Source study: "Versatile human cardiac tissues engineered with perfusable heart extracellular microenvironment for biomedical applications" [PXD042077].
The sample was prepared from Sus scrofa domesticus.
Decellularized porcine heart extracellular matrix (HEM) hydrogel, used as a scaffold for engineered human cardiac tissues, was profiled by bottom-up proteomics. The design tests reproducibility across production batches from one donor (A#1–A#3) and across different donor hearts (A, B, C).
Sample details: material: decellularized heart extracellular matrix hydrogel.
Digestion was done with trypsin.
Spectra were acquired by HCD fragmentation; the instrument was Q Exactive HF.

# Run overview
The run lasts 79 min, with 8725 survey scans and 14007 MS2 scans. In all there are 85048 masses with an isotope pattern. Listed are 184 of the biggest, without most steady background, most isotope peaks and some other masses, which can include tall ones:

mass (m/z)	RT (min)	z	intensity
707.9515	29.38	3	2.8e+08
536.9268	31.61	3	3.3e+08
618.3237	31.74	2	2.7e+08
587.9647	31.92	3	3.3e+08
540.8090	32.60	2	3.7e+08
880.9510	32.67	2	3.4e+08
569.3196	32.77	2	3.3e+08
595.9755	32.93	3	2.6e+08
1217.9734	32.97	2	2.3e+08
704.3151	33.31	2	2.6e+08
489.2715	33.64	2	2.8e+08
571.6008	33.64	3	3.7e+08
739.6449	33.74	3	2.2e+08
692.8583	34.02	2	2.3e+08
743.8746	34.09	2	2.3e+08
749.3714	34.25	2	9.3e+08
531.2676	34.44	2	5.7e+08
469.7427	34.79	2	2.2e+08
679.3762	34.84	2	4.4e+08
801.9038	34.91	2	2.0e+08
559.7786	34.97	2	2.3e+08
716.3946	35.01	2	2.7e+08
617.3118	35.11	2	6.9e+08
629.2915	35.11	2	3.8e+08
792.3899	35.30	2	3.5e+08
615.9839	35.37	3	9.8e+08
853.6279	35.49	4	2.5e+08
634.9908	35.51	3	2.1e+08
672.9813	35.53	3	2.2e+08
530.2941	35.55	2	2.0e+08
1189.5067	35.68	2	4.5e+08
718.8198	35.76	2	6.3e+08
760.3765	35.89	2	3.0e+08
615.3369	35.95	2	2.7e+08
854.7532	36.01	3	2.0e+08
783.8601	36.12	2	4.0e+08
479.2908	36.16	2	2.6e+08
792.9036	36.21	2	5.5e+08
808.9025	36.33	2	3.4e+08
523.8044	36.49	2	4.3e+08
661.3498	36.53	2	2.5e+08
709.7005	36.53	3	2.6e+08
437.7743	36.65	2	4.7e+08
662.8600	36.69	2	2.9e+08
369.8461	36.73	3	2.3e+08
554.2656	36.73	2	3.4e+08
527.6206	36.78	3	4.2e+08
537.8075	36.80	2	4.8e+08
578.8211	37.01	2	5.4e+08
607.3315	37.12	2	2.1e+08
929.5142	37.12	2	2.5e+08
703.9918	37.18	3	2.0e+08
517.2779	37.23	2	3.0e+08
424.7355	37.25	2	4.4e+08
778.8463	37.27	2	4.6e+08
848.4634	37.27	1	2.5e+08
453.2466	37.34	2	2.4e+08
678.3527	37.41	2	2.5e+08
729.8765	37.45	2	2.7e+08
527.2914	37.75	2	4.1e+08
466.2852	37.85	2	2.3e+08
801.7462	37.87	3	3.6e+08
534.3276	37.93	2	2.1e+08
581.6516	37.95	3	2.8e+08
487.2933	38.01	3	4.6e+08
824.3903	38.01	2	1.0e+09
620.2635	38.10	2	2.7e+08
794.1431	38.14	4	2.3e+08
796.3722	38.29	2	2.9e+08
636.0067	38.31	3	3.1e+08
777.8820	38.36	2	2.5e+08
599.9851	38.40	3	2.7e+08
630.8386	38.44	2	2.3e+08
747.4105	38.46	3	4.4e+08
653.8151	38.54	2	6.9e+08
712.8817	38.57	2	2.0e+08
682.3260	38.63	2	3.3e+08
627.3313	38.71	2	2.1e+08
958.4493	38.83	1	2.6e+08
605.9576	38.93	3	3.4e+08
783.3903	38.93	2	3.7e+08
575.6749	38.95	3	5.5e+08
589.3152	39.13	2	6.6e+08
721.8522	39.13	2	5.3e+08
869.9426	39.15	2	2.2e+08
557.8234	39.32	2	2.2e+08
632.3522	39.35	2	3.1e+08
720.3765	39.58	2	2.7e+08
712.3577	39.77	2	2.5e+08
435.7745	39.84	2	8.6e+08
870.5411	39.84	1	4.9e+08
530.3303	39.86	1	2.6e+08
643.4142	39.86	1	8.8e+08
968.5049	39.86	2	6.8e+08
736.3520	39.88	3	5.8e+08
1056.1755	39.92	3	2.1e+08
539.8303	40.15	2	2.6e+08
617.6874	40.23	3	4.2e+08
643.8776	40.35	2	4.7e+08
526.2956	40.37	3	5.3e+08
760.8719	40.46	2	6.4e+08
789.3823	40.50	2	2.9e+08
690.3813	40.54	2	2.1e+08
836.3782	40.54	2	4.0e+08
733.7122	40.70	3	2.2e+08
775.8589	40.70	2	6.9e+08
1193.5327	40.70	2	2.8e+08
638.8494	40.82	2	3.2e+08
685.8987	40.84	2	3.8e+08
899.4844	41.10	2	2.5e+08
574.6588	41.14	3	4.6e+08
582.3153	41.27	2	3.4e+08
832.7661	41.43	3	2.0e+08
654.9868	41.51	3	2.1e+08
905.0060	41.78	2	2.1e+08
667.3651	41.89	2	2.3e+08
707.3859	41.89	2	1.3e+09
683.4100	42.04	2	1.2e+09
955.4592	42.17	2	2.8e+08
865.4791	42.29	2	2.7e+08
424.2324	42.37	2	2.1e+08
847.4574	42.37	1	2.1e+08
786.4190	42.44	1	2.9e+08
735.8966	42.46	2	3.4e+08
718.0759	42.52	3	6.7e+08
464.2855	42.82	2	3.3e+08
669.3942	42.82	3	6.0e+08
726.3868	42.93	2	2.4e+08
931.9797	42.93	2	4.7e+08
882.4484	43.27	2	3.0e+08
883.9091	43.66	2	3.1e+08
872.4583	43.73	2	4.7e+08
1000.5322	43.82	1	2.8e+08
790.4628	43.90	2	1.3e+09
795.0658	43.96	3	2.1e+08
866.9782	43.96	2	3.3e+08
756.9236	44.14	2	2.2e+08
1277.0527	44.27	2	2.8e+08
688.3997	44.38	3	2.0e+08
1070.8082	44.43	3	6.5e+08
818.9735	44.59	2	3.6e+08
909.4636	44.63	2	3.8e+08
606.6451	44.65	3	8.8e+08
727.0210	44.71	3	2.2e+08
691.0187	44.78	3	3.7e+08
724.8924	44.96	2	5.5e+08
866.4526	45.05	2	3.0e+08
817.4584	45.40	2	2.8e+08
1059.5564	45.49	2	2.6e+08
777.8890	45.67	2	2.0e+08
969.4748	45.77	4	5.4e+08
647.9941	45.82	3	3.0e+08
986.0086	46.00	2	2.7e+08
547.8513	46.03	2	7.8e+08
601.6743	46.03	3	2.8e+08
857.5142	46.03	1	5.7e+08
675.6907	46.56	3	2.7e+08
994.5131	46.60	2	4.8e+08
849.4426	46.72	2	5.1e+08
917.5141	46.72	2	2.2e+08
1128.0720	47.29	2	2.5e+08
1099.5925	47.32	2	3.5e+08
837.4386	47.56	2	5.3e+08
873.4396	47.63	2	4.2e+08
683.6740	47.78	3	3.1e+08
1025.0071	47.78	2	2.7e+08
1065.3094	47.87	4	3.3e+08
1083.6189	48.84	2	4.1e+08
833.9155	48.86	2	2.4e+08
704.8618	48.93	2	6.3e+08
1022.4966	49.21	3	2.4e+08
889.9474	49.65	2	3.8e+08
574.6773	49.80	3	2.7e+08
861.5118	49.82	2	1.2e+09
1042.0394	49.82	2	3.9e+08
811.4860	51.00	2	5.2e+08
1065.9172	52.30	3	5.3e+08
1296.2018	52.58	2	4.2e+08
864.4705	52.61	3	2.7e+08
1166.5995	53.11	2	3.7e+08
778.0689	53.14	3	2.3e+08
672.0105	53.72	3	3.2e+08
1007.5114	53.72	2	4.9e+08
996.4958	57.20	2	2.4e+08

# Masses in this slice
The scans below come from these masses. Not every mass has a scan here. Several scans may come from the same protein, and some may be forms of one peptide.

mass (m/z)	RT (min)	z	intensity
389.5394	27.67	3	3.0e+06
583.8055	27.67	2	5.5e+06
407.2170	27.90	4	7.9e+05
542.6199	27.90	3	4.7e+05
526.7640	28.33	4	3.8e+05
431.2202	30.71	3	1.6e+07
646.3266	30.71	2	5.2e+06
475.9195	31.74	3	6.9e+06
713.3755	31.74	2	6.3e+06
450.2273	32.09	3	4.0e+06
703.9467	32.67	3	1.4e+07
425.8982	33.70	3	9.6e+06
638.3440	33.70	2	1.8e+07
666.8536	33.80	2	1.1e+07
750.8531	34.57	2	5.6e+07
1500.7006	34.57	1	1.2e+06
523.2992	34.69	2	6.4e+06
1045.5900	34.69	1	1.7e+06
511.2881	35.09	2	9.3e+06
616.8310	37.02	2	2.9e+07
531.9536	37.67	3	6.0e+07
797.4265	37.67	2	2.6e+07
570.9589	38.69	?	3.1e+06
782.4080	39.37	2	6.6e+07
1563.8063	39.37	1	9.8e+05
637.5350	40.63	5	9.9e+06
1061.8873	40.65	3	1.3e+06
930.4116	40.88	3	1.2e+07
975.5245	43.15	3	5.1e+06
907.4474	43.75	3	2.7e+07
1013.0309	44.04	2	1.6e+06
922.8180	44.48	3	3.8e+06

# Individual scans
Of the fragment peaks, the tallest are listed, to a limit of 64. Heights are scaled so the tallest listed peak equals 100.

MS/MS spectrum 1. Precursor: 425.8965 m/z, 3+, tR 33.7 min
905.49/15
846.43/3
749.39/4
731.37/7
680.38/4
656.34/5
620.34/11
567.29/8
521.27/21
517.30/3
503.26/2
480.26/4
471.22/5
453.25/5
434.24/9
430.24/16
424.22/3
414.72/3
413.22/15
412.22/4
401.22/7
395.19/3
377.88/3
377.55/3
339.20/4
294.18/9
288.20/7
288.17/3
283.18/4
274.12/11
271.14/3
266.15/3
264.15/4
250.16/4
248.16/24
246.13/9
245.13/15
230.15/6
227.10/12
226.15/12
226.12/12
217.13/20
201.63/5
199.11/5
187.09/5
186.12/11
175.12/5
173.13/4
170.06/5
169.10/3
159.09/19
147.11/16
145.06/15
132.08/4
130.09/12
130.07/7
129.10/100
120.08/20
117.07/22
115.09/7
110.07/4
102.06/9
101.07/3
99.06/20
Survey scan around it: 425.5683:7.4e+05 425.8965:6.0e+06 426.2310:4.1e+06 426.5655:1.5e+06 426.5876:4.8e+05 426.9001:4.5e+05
Marked peaks: 102.06 is imm E, 120.08 is imm F, 129.10 is y1-H2O, 130.09 is y1-NH3, 147.11 is y1, 159.09 is imm W, 169.10 is b2-NH3, 186.12 is b2, 230.15 is y2-H2O, 248.16 is y2, 264.15 is b5++, 266.15 is b3-NH3, 283.18 is b3, 413.22 is b4-NH3, 414.72 is y7-H2O++, 430.24 is b4, 434.24 is y3, 471.22 is PFPE internal, 503.26 is y4-H2O, 521.27 is y4, 620.34 is y5, 656.34 is b6, 731.37 is y6-H2O, 749.39 is y6, 846.43 is y7
ID: GKPFPEVSWTK - near certain, 99%
From: Titin (A0A8D0P1X1)

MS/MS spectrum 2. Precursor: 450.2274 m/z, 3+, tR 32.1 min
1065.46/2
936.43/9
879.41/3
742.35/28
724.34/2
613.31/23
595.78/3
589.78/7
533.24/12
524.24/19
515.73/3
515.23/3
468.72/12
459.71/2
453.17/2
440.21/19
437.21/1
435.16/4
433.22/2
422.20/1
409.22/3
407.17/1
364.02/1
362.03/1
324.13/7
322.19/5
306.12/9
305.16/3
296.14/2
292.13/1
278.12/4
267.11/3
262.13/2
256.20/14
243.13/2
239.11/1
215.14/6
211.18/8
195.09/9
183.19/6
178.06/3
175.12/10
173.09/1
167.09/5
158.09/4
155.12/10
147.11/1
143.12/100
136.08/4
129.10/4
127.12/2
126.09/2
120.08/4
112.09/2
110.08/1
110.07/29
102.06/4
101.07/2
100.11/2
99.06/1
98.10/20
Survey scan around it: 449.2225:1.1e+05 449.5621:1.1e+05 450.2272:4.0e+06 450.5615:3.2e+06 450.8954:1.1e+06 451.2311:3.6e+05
Marked peaks: 101.07 is imm Q, 102.06 is imm E, 110.07 is imm H, 112.09 is imm R-NH3, 120.08 is imm F, 136.08 is imm Y, 143.12 is a1, 158.09 is y1-NH3, 167.09 is GH-CO internal, 175.12 is y1, 195.09 is GH internal, 215.14 is IE-CO internal, 239.11 is HE-CO internal, 243.13 is IE internal, 256.20 is a2, 267.11 is HE internal, 292.13 is YQ internal, 305.16 is y2-NH3, 306.12 is EGH-H2O internal, 322.19 is y2, 324.13 is EGH internal, 433.22 is y3-NH3, 437.21 is IEGH internal, 440.21 is y6++, 453.17 is EGHE internal, 459.71 is y7-H2O++, 468.72 is y7++, 524.24 is y8-H2O++, 533.24 is y8++, 589.78 is y9++, 613.31 is y4, 724.34 is y5-H2O, 742.35 is y5, 879.41 is y6, 936.43 is y7
ID: [Carbamidomethyl]-LIEGHEYQFR - very likely, 90%
From: Titin (A0A8D0P1X1)

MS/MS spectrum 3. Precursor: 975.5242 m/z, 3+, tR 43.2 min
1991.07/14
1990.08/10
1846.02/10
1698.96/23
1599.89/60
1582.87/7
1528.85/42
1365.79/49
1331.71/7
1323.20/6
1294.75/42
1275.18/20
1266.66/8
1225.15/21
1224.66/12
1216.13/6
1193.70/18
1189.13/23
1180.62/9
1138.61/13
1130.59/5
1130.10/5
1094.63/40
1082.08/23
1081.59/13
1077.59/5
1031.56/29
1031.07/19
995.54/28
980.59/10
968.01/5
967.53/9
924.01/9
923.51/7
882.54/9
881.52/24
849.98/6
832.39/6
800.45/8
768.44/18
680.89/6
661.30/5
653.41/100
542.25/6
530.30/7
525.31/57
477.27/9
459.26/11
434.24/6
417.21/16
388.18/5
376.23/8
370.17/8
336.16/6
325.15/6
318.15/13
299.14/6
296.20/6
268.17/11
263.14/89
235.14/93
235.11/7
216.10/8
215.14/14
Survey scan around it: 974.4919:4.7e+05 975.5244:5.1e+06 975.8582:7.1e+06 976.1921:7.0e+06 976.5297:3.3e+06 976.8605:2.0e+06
Marked peaks: 215.14 is IT internal, 216.10 is TN internal, 235.11 is SF internal, 235.14 is a2, 263.14 is b2, 318.15 is YAT-H2O internal, 336.16 is YAT internal, 376.23 is b3, 388.18 is TATN internal, 459.26 is b4-H2O, 477.27 is b4, 525.31 is y5, 530.30 is b5-H2O, 653.41 is y6, 768.44 is y7, 800.45 is y15++, 849.98 is y16++, 881.52 is y8, 923.51 is y17++, 924.01 is y17++ 13C, 980.59 is y9, 995.54 is y19++, 1031.07 is y20++, 1031.56 is y20++ 13C, 1077.59 is y10-NH3, 1081.59 is y21++, 1082.08 is y21++ 13C, 1094.63 is y10, 1130.10 is y22-NH3++, 1138.61 is y22++, 1180.62 is y23-NH3++, 1189.13 is y23++, 1193.70 is y11, 1216.13 is y24-NH3++, 1224.66 is y24++, 1266.66 is y25-NH3++, 1275.18 is y25++, 1294.75 is y12, 1323.20 is y26-NH3++, 1331.71 is y26++, 1365.79 is y13, 1528.85 is y14, 1582.87 is y15-NH3, 1599.89 is y15, 1698.96 is y16, 1846.02 is y17, 1990.08 is y19, 1991.07 is y19 13C
ID: YVITATNTAGSFVAYATVNVLDKPGPVR - near certain, 99%
From: Titin (A0A8D0P1X1)

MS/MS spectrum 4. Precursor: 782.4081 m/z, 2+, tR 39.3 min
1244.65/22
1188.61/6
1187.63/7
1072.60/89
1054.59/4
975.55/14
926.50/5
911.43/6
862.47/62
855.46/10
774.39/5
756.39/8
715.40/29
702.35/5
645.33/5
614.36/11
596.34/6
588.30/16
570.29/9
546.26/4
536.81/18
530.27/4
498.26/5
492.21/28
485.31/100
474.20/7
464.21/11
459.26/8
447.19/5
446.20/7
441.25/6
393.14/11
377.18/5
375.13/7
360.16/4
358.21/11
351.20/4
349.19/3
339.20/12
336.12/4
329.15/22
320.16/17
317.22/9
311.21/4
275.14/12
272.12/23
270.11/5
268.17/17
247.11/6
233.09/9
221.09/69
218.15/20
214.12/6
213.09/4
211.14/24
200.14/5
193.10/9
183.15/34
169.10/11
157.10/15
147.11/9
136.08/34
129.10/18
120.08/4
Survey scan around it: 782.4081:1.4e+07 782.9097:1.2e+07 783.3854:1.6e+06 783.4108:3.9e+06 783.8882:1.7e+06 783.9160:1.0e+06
Marked peaks: 120.08 is imm F, 129.10 is y1-H2O, 136.08 is imm Y, 147.11 is y1, 157.10 is GV internal, 169.10 is PA internal, 183.15 is PI-CO internal, 193.10 is a2, 200.14 is y2-H2O, 211.14 is PI internal, 213.09 is DP internal, 214.12 is GVG internal, 218.15 is y2, 221.09 is b2, 268.17 is PAV internal, 270.11 is GDP internal, 272.12 is VGD internal, 317.22 is y3, 320.16 is b3, 329.15 is GVGD internal, 339.20 is PAVA internal, 349.19 is a4, 358.21 is PIF internal, 377.18 is b4, 459.26 is PIFT internal, 464.21 is a5, 474.20 is b5-H2O, 485.31 is y5, 492.21 is b5, 536.81 is y10++, 588.30 is PIFTE internal, 596.34 is y6-H2O, 614.36 is y6, 702.35 is b7, 715.40 is y7, 862.47 is y8, 975.55 is y9, 1054.59 is y10-H2O, 1072.60 is y10, 1187.63 is y11, 1244.65 is y12
ID: YGVGDPIFTEPAVAK - near certain, 99%
From: Titin (A0A8D0P1X1)

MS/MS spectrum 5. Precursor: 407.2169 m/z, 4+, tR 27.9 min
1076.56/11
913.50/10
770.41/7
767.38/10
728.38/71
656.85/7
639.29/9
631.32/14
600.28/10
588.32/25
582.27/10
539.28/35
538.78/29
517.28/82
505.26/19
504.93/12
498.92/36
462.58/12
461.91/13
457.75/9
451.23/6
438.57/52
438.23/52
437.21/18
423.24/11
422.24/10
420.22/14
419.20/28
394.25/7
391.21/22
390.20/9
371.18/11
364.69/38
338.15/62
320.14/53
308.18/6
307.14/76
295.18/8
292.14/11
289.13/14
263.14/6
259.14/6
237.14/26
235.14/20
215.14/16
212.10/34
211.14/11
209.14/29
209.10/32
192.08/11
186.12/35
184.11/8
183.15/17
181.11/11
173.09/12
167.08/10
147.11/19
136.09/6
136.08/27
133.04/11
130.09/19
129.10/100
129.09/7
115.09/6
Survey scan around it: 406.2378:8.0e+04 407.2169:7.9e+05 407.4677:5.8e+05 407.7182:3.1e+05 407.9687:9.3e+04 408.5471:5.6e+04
Marked peaks: 129.10 is y1-H2O, 130.09 is y1-NH3, 133.04 is imm C(cam), 136.08 is imm Y, 147.11 is y1, 215.14 is a2, 259.14 is y4++, 289.13 is y2-H2O, 307.14 is y2, 320.14 is EAH-H2O internal, 338.15 is EAH internal, 364.69 is y6++, 371.18 is PIC[Carbamidomethyl] internal, 420.22 is y3, 422.24 is PNPI internal, 423.24 is a4, 437.21 is EAHV internal, 438.23 is y11+++, 438.57 is y11+++ 13C, 451.23 is b4, 461.91 is y12+++, 504.93 is y13+++, 505.26 is y13+++ 13C, 517.28 is y4, 538.78 is y9++, 539.28 is y9++ 13C, 582.27 is PNPIC[Carbamidomethyl] internal, 588.32 is y10++, 631.32 is y5, 656.85 is y11++, 728.38 is y6, 913.50 is y8, 1076.56 is y9
ID: IEAHVYGKPNPIC[Carbamidomethyl]K - near certain, 99%
From: Titin (A0A8D0P1X1)

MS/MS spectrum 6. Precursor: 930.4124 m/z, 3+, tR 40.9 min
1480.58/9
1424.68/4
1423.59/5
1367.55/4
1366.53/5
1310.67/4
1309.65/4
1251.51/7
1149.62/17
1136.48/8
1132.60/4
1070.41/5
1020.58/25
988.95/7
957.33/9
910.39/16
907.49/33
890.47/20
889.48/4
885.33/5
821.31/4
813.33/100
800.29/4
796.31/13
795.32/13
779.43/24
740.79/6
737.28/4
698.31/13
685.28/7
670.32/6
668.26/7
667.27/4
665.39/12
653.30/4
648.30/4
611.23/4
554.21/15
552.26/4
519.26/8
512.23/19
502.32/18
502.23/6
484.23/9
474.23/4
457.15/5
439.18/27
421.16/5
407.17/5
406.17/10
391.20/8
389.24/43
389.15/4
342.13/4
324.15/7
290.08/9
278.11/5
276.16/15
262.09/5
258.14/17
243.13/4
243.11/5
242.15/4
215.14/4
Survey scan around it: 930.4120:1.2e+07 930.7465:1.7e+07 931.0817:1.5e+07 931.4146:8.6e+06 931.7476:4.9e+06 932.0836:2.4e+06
Marked peaks: 215.14 is TL internal, 242.15 is IQ internal, 243.11 is QN internal, 243.13 is EI internal, 258.14 is y2-H2O, 262.09 is b2, 276.16 is y2, 278.11 is NY internal, 290.08 is C[Carbamidomethyl]E internal, 324.15 is PPE internal, 342.13 is PED internal, 389.24 is y3, 391.20 is NYI internal, 406.17 is QNY internal, 407.17 is b6++, 457.15 is PEDD internal, 484.23 is a4, 502.32 is y4, 512.23 is b4, 519.26 is IQNY internal, 552.26 is LHWD internal, 554.21 is PPEDD internal, 611.23 is PPEDDG internal, 665.39 is y5, 670.32 is a5, 698.31 is b5, 740.79 is b13++, 779.43 is y6, 795.32 is b6-H2O, 813.33 is b6, 885.33 is b15++, 889.48 is y7-H2O, 890.47 is y7-NH3, 907.49 is y7, 910.39 is b7, 988.95 is y17++, 1020.58 is y8, 1132.60 is y9-NH3, 1136.48 is b9, 1149.62 is y9, 1251.51 is b10, 1309.65 is y10, 1310.67 is y10 13C, 1366.53 is b11, 1480.58 is b13
ID: C[Carbamidomethyl]TLHWDPPEDDGGC[Carbamidomethyl]EIQNYILEK - near certain, 99%
From: Titin (A0A8D0P1X1)

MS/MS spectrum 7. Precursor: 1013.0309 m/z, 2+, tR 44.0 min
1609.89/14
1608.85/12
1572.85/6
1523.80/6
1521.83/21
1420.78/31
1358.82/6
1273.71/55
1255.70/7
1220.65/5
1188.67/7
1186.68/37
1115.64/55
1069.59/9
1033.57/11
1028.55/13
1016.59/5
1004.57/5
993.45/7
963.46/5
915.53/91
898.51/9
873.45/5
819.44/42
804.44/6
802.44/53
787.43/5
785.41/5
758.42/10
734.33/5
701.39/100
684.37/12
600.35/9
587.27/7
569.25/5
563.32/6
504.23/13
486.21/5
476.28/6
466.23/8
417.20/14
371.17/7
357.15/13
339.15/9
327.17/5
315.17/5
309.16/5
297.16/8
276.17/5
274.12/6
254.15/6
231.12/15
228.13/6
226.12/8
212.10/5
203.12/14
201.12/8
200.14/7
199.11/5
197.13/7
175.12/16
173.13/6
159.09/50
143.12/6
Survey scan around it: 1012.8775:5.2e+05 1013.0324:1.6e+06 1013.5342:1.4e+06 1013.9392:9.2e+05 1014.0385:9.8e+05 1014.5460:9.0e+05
Marked peaks: 159.09 is imm W, 173.13 is TV-CO internal, 175.12 is y1, 199.11 is TP internal, 201.12 is TV internal, 203.12 is a2, 226.12 is PGA internal, 231.12 is b2, 274.12 is WS internal, 276.17 is y2, 327.17 is TPGA internal, 417.20 is b3, 476.28 is y4, 486.21 is b4-H2O, 504.23 is b4, 587.27 is b5-H2O, 684.37 is y7-NH3, 701.39 is y7, 734.33 is b6-H2O, 785.41 is y8-NH3, 802.44 is y8, 915.53 is y9, 993.45 is b9-H2O, 1115.64 is y11, 1186.68 is y12, 1255.70 is y13-H2O, 1273.71 is y13, 1420.78 is y14, 1521.83 is y15, 1608.85 is y16
ID: MVWSTFSATVLTPGATVTR - near certain, 99%
From: Titin (A0A8D0P1X1)

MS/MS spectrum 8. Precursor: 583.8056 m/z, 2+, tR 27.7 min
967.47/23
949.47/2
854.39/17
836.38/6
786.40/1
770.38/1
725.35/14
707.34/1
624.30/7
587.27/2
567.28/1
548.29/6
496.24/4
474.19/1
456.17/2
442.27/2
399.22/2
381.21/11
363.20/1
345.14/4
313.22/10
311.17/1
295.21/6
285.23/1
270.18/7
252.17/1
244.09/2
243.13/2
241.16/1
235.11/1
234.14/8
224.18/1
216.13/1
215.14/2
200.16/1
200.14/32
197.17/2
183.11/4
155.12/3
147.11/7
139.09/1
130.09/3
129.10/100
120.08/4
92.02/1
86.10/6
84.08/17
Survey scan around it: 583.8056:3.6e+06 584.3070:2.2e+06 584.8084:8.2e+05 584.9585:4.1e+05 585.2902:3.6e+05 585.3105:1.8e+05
Marked peaks: 84.08 is imm K-NH3, 86.10 is imm L/I, 120.08 is imm F, 129.10 is y1-H2O, 130.09 is y1-NH3, 147.11 is y1, 183.11 is b2-NH3, 200.14 is b2, 215.14 is IE-CO internal, 216.13 is y2-H2O, 234.14 is y2, 235.11 is FS internal, 243.13 is IE internal, 244.09 is GAD internal, 285.23 is a3, 295.21 is b3-H2O, 313.22 is b3, 345.14 is TGAD internal, 363.20 is y3-H2O, 381.21 is y3, 442.27 is b4, 496.24 is y4, 548.29 is y10++, 567.28 is y5, 624.30 is y6, 707.34 is y7-H2O, 725.35 is y7, 786.40 is b8, 836.38 is y8-H2O, 854.39 is y8, 949.47 is y9-H2O, 967.47 is y9
ID: AKIETGADFSK - near certain, 99%
From: Titin (A0A8D0P1X1)

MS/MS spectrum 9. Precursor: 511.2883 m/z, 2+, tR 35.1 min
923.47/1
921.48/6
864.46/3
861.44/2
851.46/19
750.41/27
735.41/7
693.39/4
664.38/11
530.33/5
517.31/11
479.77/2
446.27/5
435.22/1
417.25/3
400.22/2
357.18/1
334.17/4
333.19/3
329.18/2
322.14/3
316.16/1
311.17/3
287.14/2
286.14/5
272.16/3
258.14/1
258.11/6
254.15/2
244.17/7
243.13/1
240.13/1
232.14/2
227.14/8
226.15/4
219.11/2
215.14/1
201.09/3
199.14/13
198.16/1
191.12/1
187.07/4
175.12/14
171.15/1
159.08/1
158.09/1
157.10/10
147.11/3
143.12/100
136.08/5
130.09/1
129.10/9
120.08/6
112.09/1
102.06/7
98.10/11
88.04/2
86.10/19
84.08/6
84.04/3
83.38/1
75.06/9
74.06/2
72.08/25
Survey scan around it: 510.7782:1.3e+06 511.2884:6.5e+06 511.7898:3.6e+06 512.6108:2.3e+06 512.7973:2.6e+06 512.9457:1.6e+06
Marked peaks: 74.06 is imm T, 84.04 is imm E-H2O, 86.10 is imm L/I, 102.06 is imm E, 112.09 is imm R-NH3, 136.08 is imm Y, 143.12 is a1, 158.09 is y1-NH3, 159.08 is TG internal, 175.12 is y1, 215.14 is IE-CO internal, 243.13 is IE internal, 244.17 is a2, 254.15 is b2-H2O, 272.16 is b2, 287.14 is y2-NH3, 311.17 is b3-H2O, 322.14 is TGY internal, 329.18 is b3, 334.17 is GYI internal, 400.22 is y3-NH3, 417.25 is y3, 435.22 is TGYI internal, 530.33 is y4, 693.39 is y5, 750.41 is y6, 851.46 is y7
ID: [Carbamidomethyl]-ITGYIIER - toss-up, 45%; [Carbamidomethyl]-ITGYLIER - toss-up, 45%
From: Titin (A0A8D0P1X1)

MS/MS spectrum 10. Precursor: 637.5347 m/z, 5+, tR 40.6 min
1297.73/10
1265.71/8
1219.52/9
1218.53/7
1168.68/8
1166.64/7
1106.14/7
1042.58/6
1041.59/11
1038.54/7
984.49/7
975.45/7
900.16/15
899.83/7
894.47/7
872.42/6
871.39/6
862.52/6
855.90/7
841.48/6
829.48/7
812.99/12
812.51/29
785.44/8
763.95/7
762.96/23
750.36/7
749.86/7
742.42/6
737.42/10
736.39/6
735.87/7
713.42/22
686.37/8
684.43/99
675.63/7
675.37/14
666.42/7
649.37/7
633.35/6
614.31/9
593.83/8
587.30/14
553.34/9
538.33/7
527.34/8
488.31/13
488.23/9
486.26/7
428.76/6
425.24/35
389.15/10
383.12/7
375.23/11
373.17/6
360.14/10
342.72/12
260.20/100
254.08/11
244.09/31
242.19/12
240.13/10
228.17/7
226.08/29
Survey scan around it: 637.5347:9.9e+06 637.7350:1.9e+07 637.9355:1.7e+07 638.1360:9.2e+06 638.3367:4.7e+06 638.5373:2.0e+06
Marked peaks: 226.08 is b2-H2O, 228.17 is VK internal, 242.19 is y2-H2O, 244.09 is b2, 260.20 is y2, 342.72 is y6++, 360.14 is TEE internal, 373.17 is KED internal, 375.23 is y3, 389.15 is SDW internal, 425.24 is PVLD internal, 486.26 is KEDL internal, 488.31 is y4, 527.34 is y9++, 538.33 is PVLDL internal, 649.37 is y11++, 666.42 is y6-H2O, 684.43 is y6, 713.42 is y12++, 737.42 is y19+++, 762.96 is y13++, 871.39 is b16-NH3++, 899.83 is y23+++, 900.16 is y23+++ 13C, 1041.59 is y18++, 1168.68 is y10, 1297.73 is y11
ID: NEGGESDWVKTEEVVVKEDLQKPVLDLK - very likely, 90%
From: Titin (A0A8D0P1X1)

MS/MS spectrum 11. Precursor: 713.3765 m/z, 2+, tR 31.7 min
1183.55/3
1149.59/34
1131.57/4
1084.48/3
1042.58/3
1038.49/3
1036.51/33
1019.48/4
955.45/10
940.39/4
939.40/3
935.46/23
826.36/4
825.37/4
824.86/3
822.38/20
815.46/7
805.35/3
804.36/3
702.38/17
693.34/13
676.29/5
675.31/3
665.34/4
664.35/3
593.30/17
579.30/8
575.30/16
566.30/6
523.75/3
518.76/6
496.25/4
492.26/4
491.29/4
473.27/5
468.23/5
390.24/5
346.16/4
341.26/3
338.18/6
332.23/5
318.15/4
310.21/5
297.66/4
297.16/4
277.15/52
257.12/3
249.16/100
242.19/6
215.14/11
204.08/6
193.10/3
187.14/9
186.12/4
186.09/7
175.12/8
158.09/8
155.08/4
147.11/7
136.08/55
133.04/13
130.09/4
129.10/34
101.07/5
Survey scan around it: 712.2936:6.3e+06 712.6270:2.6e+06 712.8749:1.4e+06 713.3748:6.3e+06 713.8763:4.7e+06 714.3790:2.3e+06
Marked peaks: 129.10 is y1-H2O, 130.09 is y1-NH3, 133.04 is imm C(cam), 136.08 is imm Y, 147.11 is y1, 186.12 is GK internal, 187.14 is LT-CO internal, 215.14 is LT internal, 249.16 is a2, 277.15 is b2, 332.23 is y3, 346.16 is C[Carbamidomethyl]GK internal, 390.24 is b3, 468.23 is y8++, 473.27 is b4-H2O, 491.29 is b4, 492.26 is y4, 518.76 is y9++, 566.30 is y10-H2O++, 575.30 is y10++, 579.30 is y5, 693.34 is y6, 804.36 is y7-H2O, 805.35 is y7-NH3, 822.38 is y7, 935.46 is y8, 1019.48 is y9-NH3, 1036.51 is y9, 1131.57 is y10-H2O, 1149.59 is y10
ID: YILTLENSC[Carbamidomethyl]GKK - near certain, 99%
From: Titin (A0A8D0P1X1)

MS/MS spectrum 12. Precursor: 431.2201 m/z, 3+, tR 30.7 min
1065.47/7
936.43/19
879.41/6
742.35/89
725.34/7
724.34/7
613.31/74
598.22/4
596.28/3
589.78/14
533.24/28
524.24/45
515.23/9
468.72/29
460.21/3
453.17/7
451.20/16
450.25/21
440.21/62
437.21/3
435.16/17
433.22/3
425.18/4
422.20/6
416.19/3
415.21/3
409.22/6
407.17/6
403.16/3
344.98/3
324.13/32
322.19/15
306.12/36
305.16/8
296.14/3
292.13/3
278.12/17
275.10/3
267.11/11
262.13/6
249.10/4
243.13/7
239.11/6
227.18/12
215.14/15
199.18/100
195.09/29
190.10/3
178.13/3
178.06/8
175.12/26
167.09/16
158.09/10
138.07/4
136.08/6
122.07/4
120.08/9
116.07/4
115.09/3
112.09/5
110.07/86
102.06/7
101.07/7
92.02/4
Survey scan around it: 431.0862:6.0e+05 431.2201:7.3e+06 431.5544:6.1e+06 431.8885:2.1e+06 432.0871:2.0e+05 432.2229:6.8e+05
Against scan 2, the neutral mass is about 57.02 Da lighter. The peaks in common include that scan's y4, y5, y6, y6++, y7, y7++, y8++ and y9++.
Marked peaks: 101.07 is imm Q, 102.06 is imm E, 110.07 is imm H, 112.09 is imm R-NH3, 120.08 is imm F, 136.08 is imm Y, 158.09 is y1-NH3, 167.09 is GH-CO internal, 175.12 is y1, 195.09 is GH internal, 199.18 is a2, 215.14 is IE-CO internal, 227.18 is b2, 239.11 is HE-CO internal, 243.13 is IE internal, 249.10 is HE-H2O internal, 267.11 is HE internal, 292.13 is YQ internal, 305.16 is y2-NH3, 306.12 is EGH-H2O internal, 322.19 is y2, 324.13 is EGH internal, 433.22 is y3-NH3, 437.21 is IEGH internal, 440.21 is y6++, 450.25 is y3, 453.17 is EGHE internal, 468.72 is y7++, 524.24 is y8-H2O++, 533.24 is y8++, 589.78 is y9++, 596.28 is y4-NH3, 613.31 is y4, 724.34 is y5-H2O, 742.35 is y5, 879.41 is y6, 936.43 is y7, 1065.47 is y8
ID: LIEGHEYQFR - near certain, 99%
From: Titin (A0A8D0P1X1)

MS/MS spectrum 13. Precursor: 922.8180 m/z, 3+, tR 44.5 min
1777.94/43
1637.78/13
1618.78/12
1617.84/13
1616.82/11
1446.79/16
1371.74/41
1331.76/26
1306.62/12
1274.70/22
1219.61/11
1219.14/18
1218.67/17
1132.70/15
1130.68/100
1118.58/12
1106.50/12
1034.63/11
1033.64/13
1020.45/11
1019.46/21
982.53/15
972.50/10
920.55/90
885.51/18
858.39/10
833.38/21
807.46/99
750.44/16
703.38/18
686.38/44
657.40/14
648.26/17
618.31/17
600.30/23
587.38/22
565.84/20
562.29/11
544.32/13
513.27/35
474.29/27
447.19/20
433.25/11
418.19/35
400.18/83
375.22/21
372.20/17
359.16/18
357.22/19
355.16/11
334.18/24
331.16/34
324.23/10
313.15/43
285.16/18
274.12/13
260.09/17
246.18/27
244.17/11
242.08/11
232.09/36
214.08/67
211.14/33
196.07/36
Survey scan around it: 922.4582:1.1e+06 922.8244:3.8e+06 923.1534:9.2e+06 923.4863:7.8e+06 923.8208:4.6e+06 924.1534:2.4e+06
Marked peaks: 211.14 is PI internal, 214.08 is b2-H2O, 232.09 is b2, 246.18 is y2, 274.12 is SW internal, 313.15 is b3-H2O, 324.23 is PII internal, 331.16 is b3, 334.18 is IGY internal, 357.22 is y3-H2O, 372.20 is WGK internal, 375.22 is y3, 400.18 is b4-H2O, 418.19 is b4, 433.25 is GYLV internal, 447.19 is PAYD internal, 474.29 is y4, 513.27 is b5-H2O, 544.32 is PIIGY internal, 565.84 is y10++, 587.38 is y5, 600.30 is b6-H2O, 618.31 is b6, 657.40 is PIIGYL internal, 750.44 is y6, 807.46 is y7, 920.55 is y8, 1033.64 is y9, 1118.58 is y21++, 1130.68 is y10, 1331.76 is y13, 1446.79 is y14, 1777.94 is y17
ID: [Carbamidomethyl]-SSVSLSWGKPAYDGGSPIIGYLVEVK - likely, 75%
From: Titin (A0A8D0P1X1), if the peptide is right

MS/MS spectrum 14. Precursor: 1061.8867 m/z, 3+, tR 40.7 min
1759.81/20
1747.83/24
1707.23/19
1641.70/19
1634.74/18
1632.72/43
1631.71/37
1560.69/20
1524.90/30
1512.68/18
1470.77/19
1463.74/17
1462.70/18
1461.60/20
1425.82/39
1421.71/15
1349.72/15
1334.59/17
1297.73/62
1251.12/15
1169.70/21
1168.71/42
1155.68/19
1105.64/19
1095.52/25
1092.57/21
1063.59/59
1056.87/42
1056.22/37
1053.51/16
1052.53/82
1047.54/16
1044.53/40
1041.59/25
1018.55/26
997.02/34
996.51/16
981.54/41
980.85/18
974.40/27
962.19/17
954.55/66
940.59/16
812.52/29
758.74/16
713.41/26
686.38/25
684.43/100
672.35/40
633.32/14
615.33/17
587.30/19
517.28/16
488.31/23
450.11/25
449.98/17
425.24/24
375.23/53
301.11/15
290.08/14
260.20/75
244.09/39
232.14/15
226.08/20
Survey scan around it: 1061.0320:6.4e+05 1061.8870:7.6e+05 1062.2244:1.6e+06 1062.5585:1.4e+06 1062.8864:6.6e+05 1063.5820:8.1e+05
The same neutral mass as scan 10, in a different charge state and at about the same time. The peaks in common include scan 10's b2, y2, y3, y4, y6, y11, y12++ and y18++.
Marked peaks: 226.08 is b2-H2O, 244.09 is b2, 260.20 is y2, 301.11 is b3, 375.23 is y3, 425.24 is PVLD internal, 488.31 is y4, 684.43 is y6, 713.41 is y12++, 812.52 is y7, 940.59 is y8, 974.40 is b9, 980.85 is y26+++, 1041.59 is y18++, 1056.22 is parent-NH3+++, 1105.64 is y19++, 1168.71 is y10, 1297.73 is y11, 1425.82 is y12, 1461.60 is b13, 1470.77 is y26++, 1524.90 is y13, 1560.69 is b14
ID: NEGGESDWVKTEEVVVKEDLQKPVLDLK - near certain, 99%
From: Titin (A0A8D0P1X1)

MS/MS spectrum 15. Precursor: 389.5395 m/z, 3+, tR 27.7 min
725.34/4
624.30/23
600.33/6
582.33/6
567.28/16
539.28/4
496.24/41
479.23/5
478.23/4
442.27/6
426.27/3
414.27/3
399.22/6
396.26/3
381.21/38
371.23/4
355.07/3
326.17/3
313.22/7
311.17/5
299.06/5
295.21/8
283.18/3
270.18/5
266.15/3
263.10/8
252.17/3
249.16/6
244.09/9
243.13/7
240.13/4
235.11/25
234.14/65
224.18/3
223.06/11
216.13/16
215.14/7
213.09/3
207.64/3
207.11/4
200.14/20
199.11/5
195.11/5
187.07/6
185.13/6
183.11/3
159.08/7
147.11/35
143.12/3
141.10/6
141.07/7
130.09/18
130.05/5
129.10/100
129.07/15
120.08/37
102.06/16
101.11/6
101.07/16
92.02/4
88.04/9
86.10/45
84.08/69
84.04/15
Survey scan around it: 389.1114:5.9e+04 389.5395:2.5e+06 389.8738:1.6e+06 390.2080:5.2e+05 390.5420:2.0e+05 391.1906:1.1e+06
The same neutral mass as scan 8, at another charge and at about the same time. Shared peaks include scan 8's b4, y1, y2, y3, y4, y5, y6 and y7.
Marked peaks: 84.04 is imm E-H2O, 84.08 is imm K-NH3, 86.10 is imm L/I, 88.04 is imm D, 101.07 is GA-CO internal, 101.11 is imm K, 102.06 is imm E, 120.08 is imm F, 129.07 is GA internal, 129.10 is y1-H2O, 130.09 is y1-NH3, 141.07 is TG-H2O internal, 147.11 is y1, 159.08 is TG internal, 183.11 is b2-NH3, 187.07 is AD internal, 200.14 is b2, 207.11 is FS-CO internal, 215.14 is IE-CO internal, 216.13 is y2-H2O, 234.14 is y2, 235.11 is FS internal, 243.13 is IE internal, 244.09 is GAD internal, 263.10 is DF internal, 295.21 is b3-H2O, 313.22 is b3, 371.23 is KIE internal, 381.21 is y3, 414.27 is a4, 442.27 is b4, 478.23 is y4-H2O, 496.24 is y4, 539.28 is y10-H2O++, 567.28 is y5, 582.33 is b6-H2O, 600.33 is b6, 624.30 is y6, 725.34 is y7
ID: AKIETGADFSK - near certain, 99%
From: Titin (A0A8D0P1X1)

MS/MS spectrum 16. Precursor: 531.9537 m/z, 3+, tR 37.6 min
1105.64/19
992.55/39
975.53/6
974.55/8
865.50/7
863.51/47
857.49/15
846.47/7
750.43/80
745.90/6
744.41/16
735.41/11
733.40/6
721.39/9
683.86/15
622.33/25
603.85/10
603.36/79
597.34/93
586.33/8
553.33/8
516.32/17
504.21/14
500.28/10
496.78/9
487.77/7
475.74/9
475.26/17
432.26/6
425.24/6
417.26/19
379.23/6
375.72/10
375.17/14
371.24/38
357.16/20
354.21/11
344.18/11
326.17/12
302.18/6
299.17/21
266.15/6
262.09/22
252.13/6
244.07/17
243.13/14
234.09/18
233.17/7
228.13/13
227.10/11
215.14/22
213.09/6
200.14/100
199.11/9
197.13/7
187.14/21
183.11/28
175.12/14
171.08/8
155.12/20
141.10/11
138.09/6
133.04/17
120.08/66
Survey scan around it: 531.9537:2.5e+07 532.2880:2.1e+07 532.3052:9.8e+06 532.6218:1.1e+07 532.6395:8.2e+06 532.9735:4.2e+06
Marked peaks: 120.08 is imm F, 133.04 is imm C(cam), 187.14 is TL-CO internal, 197.13 is TL-H2O internal, 200.14 is a2, 215.14 is TL internal, 228.13 is b2, 234.09 is C[Carbamidomethyl]T-CO internal, 243.13 is LE internal, 244.07 is C[Carbamidomethyl]T-H2O internal, 262.09 is C[Carbamidomethyl]T internal, 302.18 is y5++, 326.17 is TLE-H2O internal, 344.18 is TLE internal, 357.16 is LC[Carbamidomethyl]T-H2O internal, 375.17 is LC[Carbamidomethyl]T internal, 375.72 is y6++, 417.26 is y3, 432.26 is y7++, 487.77 is y8-H2O++, 496.78 is y8++, 504.21 is C[Carbamidomethyl]TLE internal, 516.32 is y4, 553.33 is y9++, 586.33 is y5-NH3, 603.36 is y5, 603.85 is y10++, 683.86 is y11++, 733.40 is y6-NH3, 750.43 is y6, 863.51 is y7, 974.55 is y8-H2O, 975.53 is y8-NH3, 992.55 is y8, 1105.64 is y9
ID: NLC[Carbamidomethyl]TLELFSVNRK - near certain, 99%
From: Titin (A0A8D0P1X1)

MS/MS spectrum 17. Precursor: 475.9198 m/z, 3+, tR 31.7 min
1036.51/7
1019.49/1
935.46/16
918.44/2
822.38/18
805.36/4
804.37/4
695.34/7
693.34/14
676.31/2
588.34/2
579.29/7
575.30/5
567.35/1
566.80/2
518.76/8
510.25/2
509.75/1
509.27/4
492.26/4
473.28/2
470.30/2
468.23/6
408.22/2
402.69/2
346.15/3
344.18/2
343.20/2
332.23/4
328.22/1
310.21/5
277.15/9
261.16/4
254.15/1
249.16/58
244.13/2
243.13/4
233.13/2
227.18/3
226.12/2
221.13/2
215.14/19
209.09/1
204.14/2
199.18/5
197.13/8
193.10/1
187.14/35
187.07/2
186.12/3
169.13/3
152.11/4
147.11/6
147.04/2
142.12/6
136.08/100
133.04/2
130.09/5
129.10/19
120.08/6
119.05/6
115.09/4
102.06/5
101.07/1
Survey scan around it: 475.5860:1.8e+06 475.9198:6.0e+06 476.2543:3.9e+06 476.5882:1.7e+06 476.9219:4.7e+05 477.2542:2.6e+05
The same neutral mass as scan 11, in a different charge state and at about the same time. Shared peaks include that scan's y5, y6, y7, y8, y8++, y9, y9++ and y10++.
Marked peaks: 102.06 is imm E, 129.10 is y1-H2O, 130.09 is y1-NH3, 133.04 is imm C(cam), 136.08 is imm Y, 147.11 is y1, 186.12 is GK internal, 187.14 is LT-CO internal, 197.13 is LT-H2O internal, 199.18 is IL-CO internal, 215.14 is LT internal, 227.18 is IL internal, 243.13 is LE internal, 249.16 is a2, 277.15 is b2, 310.21 is ILT-H2O internal, 328.22 is ILT internal, 332.23 is y3, 344.18 is TLE internal, 346.15 is C[Carbamidomethyl]GK internal, 402.69 is y7-H2O++, 468.23 is y8++, 473.28 is b4-H2O, 492.26 is y4, 509.75 is y9-H2O++, 510.25 is y9-H2O++ 13C, 518.76 is y9++, 575.30 is y10++, 579.29 is y5, 676.31 is y6-NH3, 693.34 is y6, 804.37 is y7-H2O, 805.36 is y7-NH3, 822.38 is y7, 918.44 is y8-NH3, 935.46 is y8, 1019.49 is y9-NH3, 1036.51 is y9
ID: YILTLENSC[Carbamidomethyl]GKK - near certain, 99%
From: Titin (A0A8D0P1X1)

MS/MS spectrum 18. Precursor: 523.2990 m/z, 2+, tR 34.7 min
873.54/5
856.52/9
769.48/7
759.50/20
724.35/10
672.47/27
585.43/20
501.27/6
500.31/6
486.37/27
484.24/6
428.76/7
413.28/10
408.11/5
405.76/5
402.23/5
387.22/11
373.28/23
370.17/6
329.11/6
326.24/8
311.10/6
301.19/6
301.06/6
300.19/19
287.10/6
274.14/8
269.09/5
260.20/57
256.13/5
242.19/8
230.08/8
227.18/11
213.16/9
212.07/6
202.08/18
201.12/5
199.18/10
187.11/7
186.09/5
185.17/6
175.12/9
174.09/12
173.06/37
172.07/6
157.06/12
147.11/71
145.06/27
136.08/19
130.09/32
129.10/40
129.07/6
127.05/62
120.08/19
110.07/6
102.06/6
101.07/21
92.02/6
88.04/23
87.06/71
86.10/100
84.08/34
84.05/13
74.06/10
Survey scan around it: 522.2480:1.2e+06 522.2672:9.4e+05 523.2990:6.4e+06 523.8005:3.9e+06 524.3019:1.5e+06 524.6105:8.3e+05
Marked peaks: 84.08 is imm K-NH3, 86.10 is imm L/I, 87.06 is imm N, 88.04 is imm D, 129.10 is y1-H2O, 130.09 is y1-NH3, 145.06 is a2, 147.11 is y1, 173.06 is b2, 174.09 is NS-CO internal, 185.17 is VL-CO internal, 187.11 is SV internal, 199.18 is LI-CO internal, 202.08 is NS internal, 213.16 is VL internal, 227.18 is LI internal, 230.08 is DN internal, 242.19 is y2-H2O, 256.13 is SSV-H2O internal, 260.20 is y2, 269.09 is b3-H2O, 274.14 is SSV internal, 287.10 is b3, 300.19 is SVL internal, 326.24 is VLI internal, 373.28 is y3, 387.22 is SSVL internal, 413.28 is SVLI internal, 428.76 is y8-NH3++, 486.37 is y4, 585.43 is y5, 672.47 is y6, 759.50 is y7, 856.52 is y8-NH3, 873.54 is y8
ID: GDNSSVLIIK - near certain, 99%
From: Titin (A0A8D0P1X1)

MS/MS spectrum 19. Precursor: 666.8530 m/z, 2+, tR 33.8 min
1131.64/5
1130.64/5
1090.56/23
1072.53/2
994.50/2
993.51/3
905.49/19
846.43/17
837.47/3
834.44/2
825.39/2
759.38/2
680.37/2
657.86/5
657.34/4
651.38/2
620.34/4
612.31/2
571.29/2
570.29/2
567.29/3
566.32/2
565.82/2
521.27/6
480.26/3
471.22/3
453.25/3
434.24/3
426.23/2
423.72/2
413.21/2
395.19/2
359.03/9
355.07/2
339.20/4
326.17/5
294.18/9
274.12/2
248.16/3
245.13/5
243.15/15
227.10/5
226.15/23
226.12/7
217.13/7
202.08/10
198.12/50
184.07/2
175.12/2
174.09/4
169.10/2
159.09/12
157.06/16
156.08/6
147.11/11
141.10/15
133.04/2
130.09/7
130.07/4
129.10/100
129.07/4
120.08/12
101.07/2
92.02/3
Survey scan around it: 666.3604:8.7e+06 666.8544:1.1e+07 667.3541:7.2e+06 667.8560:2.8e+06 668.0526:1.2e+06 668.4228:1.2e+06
Relative to scan 1, the neutral mass is about 57.02 Da heavier. The peaks in common include that scan's y1, y2, y3, y4, y5 and y7. Moved by the same mass: scan 1's b2 to 243.15.
Marked peaks: 120.08 is imm F, 129.10 is y1-H2O, 130.09 is y1-NH3, 147.11 is y1, 159.09 is imm W, 226.12 is b2-NH3, 243.15 is b2, 248.16 is y2, 326.17 is PEV internal, 423.72 is y7++, 434.24 is y3, 521.27 is y4, 567.29 is b5-NH3, 570.29 is PFPEV internal, 620.34 is y5, 846.43 is y7, 993.51 is y8, 1090.56 is y9
ID: [Carbamidomethyl]-GKPFPEVSWTK - likely, 65%
From: Titin (A0A8D0P1X1), if the peptide is right

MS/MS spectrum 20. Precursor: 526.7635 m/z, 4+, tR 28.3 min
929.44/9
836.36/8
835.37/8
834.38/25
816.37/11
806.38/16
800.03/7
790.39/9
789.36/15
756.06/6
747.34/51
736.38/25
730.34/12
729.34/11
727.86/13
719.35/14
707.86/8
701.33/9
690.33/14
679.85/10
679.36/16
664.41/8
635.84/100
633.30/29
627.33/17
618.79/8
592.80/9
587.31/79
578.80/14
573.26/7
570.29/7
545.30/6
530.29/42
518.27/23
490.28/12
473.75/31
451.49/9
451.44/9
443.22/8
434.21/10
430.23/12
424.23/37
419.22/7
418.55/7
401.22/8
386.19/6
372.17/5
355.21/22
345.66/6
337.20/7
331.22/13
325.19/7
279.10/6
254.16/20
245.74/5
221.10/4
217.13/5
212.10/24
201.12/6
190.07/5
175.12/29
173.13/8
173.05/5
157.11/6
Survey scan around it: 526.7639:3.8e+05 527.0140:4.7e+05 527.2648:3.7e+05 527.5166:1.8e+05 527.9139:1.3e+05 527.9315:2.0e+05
Marked peaks: 157.11 is y1-H2O, 173.05 is DG internal, 173.13 is LS-CO internal, 175.12 is y1, 201.12 is LS internal, 212.10 is PN internal, 254.16 is b2, 279.10 is YD internal, 325.19 is PNL internal, 331.22 is y2, 337.20 is b3-H2O, 345.66 is b6++, 355.21 is b3, 424.23 is y10+++, 430.23 is y6++, 473.75 is y7++, 490.28 is a4, 518.27 is b4, 530.29 is y8++, 578.80 is y9-NH3++, 587.31 is y9++, 627.33 is y10-NH3++, 633.30 is b5, 635.84 is y10++, 690.33 is b6, 707.86 is y12++, 719.35 is a7, 727.86 is y13-NH3++, 736.38 is y13++, 747.34 is b7, 806.38 is a8, 816.37 is b8-H2O, 834.38 is b8
ID: RPTYDGGSPNLSYHVERR - near certain, 99%
From: Titin (A0A8D0P1X1)

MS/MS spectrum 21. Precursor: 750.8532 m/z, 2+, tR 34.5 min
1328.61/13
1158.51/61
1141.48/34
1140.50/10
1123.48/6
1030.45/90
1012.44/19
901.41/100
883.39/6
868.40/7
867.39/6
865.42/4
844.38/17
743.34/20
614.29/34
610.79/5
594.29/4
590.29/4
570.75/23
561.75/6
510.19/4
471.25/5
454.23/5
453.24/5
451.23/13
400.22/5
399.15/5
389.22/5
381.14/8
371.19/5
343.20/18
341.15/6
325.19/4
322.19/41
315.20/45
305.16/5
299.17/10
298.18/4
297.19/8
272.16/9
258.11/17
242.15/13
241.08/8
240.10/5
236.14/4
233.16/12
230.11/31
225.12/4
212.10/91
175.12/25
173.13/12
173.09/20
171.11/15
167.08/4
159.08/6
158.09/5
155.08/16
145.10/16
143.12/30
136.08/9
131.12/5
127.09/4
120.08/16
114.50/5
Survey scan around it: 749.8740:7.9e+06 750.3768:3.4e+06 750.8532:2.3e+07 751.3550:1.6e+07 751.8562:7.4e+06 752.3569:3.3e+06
Marked peaks: 120.08 is imm F, 136.08 is imm Y, 143.12 is GL-CO internal, 145.10 is a2, 155.08 is b2-H2O, 158.09 is y1-NH3, 159.08 is TG internal, 171.11 is GL internal, 173.09 is b2, 175.12 is y1, 212.10 is b3-H2O, 230.11 is b3, 240.10 is QE-H2O internal, 242.15 is LQ internal, 258.11 is QE internal, 272.16 is TGL internal, 299.17 is GLQ internal, 305.16 is y2-NH3, 315.20 is a4, 322.19 is y2, 325.19 is b4-H2O, 343.20 is b4, 371.19 is LQE internal, 400.22 is TGLQ internal, 451.23 is y3, 453.24 is b5-H2O, 454.23 is b5-NH3, 471.25 is b5, 570.75 is y9-H2O++, 614.29 is y4, 743.34 is y5, 844.38 is y6, 883.39 is y7-H2O, 901.41 is y7, 1012.44 is y8-H2O, 1030.45 is y8, 1140.50 is y9-H2O, 1141.48 is y9-NH3, 1158.51 is y9, 1328.61 is y11
ID: ATGLQEGTEYEFR - near certain, 99%
From: Titin (A0A8D0P1X1)

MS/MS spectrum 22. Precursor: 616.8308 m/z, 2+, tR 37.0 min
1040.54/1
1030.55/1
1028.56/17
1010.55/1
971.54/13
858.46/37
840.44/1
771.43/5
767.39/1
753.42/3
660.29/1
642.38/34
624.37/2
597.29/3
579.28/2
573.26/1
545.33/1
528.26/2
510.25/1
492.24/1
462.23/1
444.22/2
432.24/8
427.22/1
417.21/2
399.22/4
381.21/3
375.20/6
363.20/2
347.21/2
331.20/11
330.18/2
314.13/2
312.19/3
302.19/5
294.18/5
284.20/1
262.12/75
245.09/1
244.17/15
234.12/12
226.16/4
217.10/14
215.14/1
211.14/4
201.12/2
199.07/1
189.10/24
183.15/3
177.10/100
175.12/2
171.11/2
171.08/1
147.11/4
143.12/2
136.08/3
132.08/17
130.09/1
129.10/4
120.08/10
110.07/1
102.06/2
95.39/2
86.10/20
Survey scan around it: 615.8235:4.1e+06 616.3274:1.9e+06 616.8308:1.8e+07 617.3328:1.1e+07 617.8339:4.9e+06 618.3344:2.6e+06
Marked peaks: 86.10 is imm L/I, 102.06 is imm E, 120.08 is imm F, 129.10 is y1-H2O, 130.09 is y1-NH3, 143.12 is GI-CO internal, 147.11 is y1, 171.11 is GI internal, 177.10 is a1, 183.15 is PL-CO internal, 201.12 is IS internal, 211.14 is PL internal, 215.14 is LT internal, 226.16 is y2-H2O, 234.12 is a2, 244.17 is y2, 262.12 is b2, 294.18 is PLT-H2O internal, 312.19 is PLT internal, 314.13 is SEP internal, 331.20 is y3, 347.21 is a3, 375.20 is b3, 427.22 is ISEP internal, 432.24 is y4, 444.22 is b4-H2O, 462.23 is b4, 545.33 is y5, 573.26 is b5-H2O, 624.37 is y6-H2O, 642.38 is y6, 753.42 is y7-H2O, 771.43 is y7, 840.44 is y8-H2O, 858.46 is y8, 971.54 is y9, 1010.55 is y10-H2O, 1028.56 is y10
ID: [Carbamidomethyl]-FGISEPLTSPK - likely, 80%
From: Titin (A0A8D0P1X1), if the peptide is right

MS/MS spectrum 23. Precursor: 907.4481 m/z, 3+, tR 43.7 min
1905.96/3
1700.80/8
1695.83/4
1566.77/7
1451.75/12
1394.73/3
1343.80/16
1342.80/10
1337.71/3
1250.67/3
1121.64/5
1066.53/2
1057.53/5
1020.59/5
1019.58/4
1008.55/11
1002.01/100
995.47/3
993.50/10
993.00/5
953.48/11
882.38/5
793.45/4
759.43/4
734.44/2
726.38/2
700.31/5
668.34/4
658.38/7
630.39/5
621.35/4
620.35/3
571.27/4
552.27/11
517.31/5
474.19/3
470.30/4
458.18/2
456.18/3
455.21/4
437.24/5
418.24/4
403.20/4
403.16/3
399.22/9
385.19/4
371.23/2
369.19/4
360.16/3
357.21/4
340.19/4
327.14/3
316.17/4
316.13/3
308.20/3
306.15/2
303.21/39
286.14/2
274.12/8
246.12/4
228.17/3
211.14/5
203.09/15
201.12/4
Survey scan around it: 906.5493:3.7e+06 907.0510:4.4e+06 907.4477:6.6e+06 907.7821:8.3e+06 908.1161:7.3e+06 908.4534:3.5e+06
Marked peaks: 201.12 is LS internal, 203.09 is b2, 211.14 is PL internal, 246.12 is SW-CO internal, 274.12 is SW internal, 303.21 is y2, 308.20 is PPL internal, 316.13 is WE internal, 316.17 is b3, 340.19 is PLE internal, 385.19 is b4-H2O, 403.16 is SWE internal, 403.20 is b4, 418.24 is y3, 437.24 is EPPL internal, 517.31 is y4, 552.27 is PPLED internal, 571.27 is b5-H2O, 630.39 is y5, 700.31 is b6-H2O, 726.38 is y13++, 953.48 is y17++, 993.00 is y18-H2O++, 993.50 is y18-NH3++, 1002.01 is y18++, 1008.55 is y8, 1057.53 is y19-H2O++, 1066.53 is y19++, 1121.64 is y9, 1250.67 is y10, 1337.71 is y11, 1394.73 is y12, 1451.75 is y13, 1566.77 is y14, 1695.83 is y15, 1905.96 is y17
ID: AMLSWEPPLEDGGSEITNYIVDKR - near certain, 99%
From: Titin (A0A8D0P1X1)

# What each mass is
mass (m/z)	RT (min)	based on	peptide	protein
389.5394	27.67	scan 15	AKIETGADFSK	Titin (A0A8D0P1X1)
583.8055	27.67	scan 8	AKIETGADFSK	Titin (A0A8D0P1X1)
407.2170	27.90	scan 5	IEAHVYGKPNPIC[Carbamidomethyl]K	Titin (A0A8D0P1X1)
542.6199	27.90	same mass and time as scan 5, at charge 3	IEAHVYGKPNPIC[Carbamidomethyl]K	Titin (A0A8D0P1X1)
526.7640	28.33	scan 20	RPTYDGGSPNLSYHVERR	Titin (A0A8D0P1X1)
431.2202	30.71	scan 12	LIEGHEYQFR	Titin (A0A8D0P1X1)
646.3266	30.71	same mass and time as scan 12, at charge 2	LIEGHEYQFR	Titin (A0A8D0P1X1)
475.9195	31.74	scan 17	YILTLENSC[Carbamidomethyl]GKK	Titin (A0A8D0P1X1)
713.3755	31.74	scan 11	YILTLENSC[Carbamidomethyl]GKK	Titin (A0A8D0P1X1)
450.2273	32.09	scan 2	[Carbamidomethyl]-LIEGHEYQFR	Titin (A0A8D0P1X1)
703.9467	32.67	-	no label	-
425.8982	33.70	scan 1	GKPFPEVSWTK	Titin (A0A8D0P1X1)
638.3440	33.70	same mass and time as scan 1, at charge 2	GKPFPEVSWTK	Titin (A0A8D0P1X1)
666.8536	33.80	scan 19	[Carbamidomethyl]-GKPFPEVSWTK (uncertain)	Titin (A0A8D0P1X1), if the peptide is right
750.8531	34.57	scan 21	ATGLQEGTEYEFR	Titin (A0A8D0P1X1)
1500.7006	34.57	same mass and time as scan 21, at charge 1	ATGLQEGTEYEFR	Titin (A0A8D0P1X1)
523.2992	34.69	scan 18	GDNSSVLIIK	Titin (A0A8D0P1X1)
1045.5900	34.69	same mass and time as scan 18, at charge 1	GDNSSVLIIK	Titin (A0A8D0P1X1)
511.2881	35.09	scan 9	[Carbamidomethyl]-ITGYIIER (I or L uncertain)	Titin (A0A8D0P1X1)
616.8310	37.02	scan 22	[Carbamidomethyl]-FGISEPLTSPK (uncertain)	Titin (A0A8D0P1X1), if the peptide is right
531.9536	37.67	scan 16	NLC[Carbamidomethyl]TLELFSVNRK	Titin (A0A8D0P1X1)
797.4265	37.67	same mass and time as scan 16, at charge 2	NLC[Carbamidomethyl]TLELFSVNRK	Titin (A0A8D0P1X1)
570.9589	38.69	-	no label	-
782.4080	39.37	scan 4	YGVGDPIFTEPAVAK	Titin (A0A8D0P1X1)
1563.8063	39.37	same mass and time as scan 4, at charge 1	YGVGDPIFTEPAVAK	Titin (A0A8D0P1X1)
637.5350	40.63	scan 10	NEGGESDWVKTEEVVVKEDLQKPVLDLK	Titin (A0A8D0P1X1)
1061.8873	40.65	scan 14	NEGGESDWVKTEEVVVKEDLQKPVLDLK	Titin (A0A8D0P1X1)
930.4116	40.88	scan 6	C[Carbamidomethyl]TLHWDPPEDDGGC[Carbamidomethyl]EIQNYILEK	Titin (A0A8D0P1X1)
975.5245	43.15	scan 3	YVITATNTAGSFVAYATVNVLDKPGPVR	Titin (A0A8D0P1X1)
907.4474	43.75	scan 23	AMLSWEPPLEDGGSEITNYIVDKR	Titin (A0A8D0P1X1)
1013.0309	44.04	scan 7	MVWSTFSATVLTPGATVTR	Titin (A0A8D0P1X1)
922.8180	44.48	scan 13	[Carbamidomethyl]-SSVSLSWGKPAYDGGSPIIGYLVEVK (uncertain)	Titin (A0A8D0P1X1), if the peptide is right

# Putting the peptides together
- Scans 1, 2, 3, 4, 5, 6, 7, 8, 9, 10, 11, 12, 14, 15, 16, 17, 18, 20, 21 and 23: 16 peptides of Titin (A0A8D0P1X1). These scans cover residues 11731-11748, 11787-11814, 11835-11845, 11858-11868, 11882-11909, 11921-11943, 11949-11967, 12526-12539, 12558-12567, 12731-12738, 12957-12969, 13013-13036, 13060-13069, 13076-13090, 13157-13169 and 13372-13383 of its 27034 residues. Scans 13, 19 and 22 may belong here too.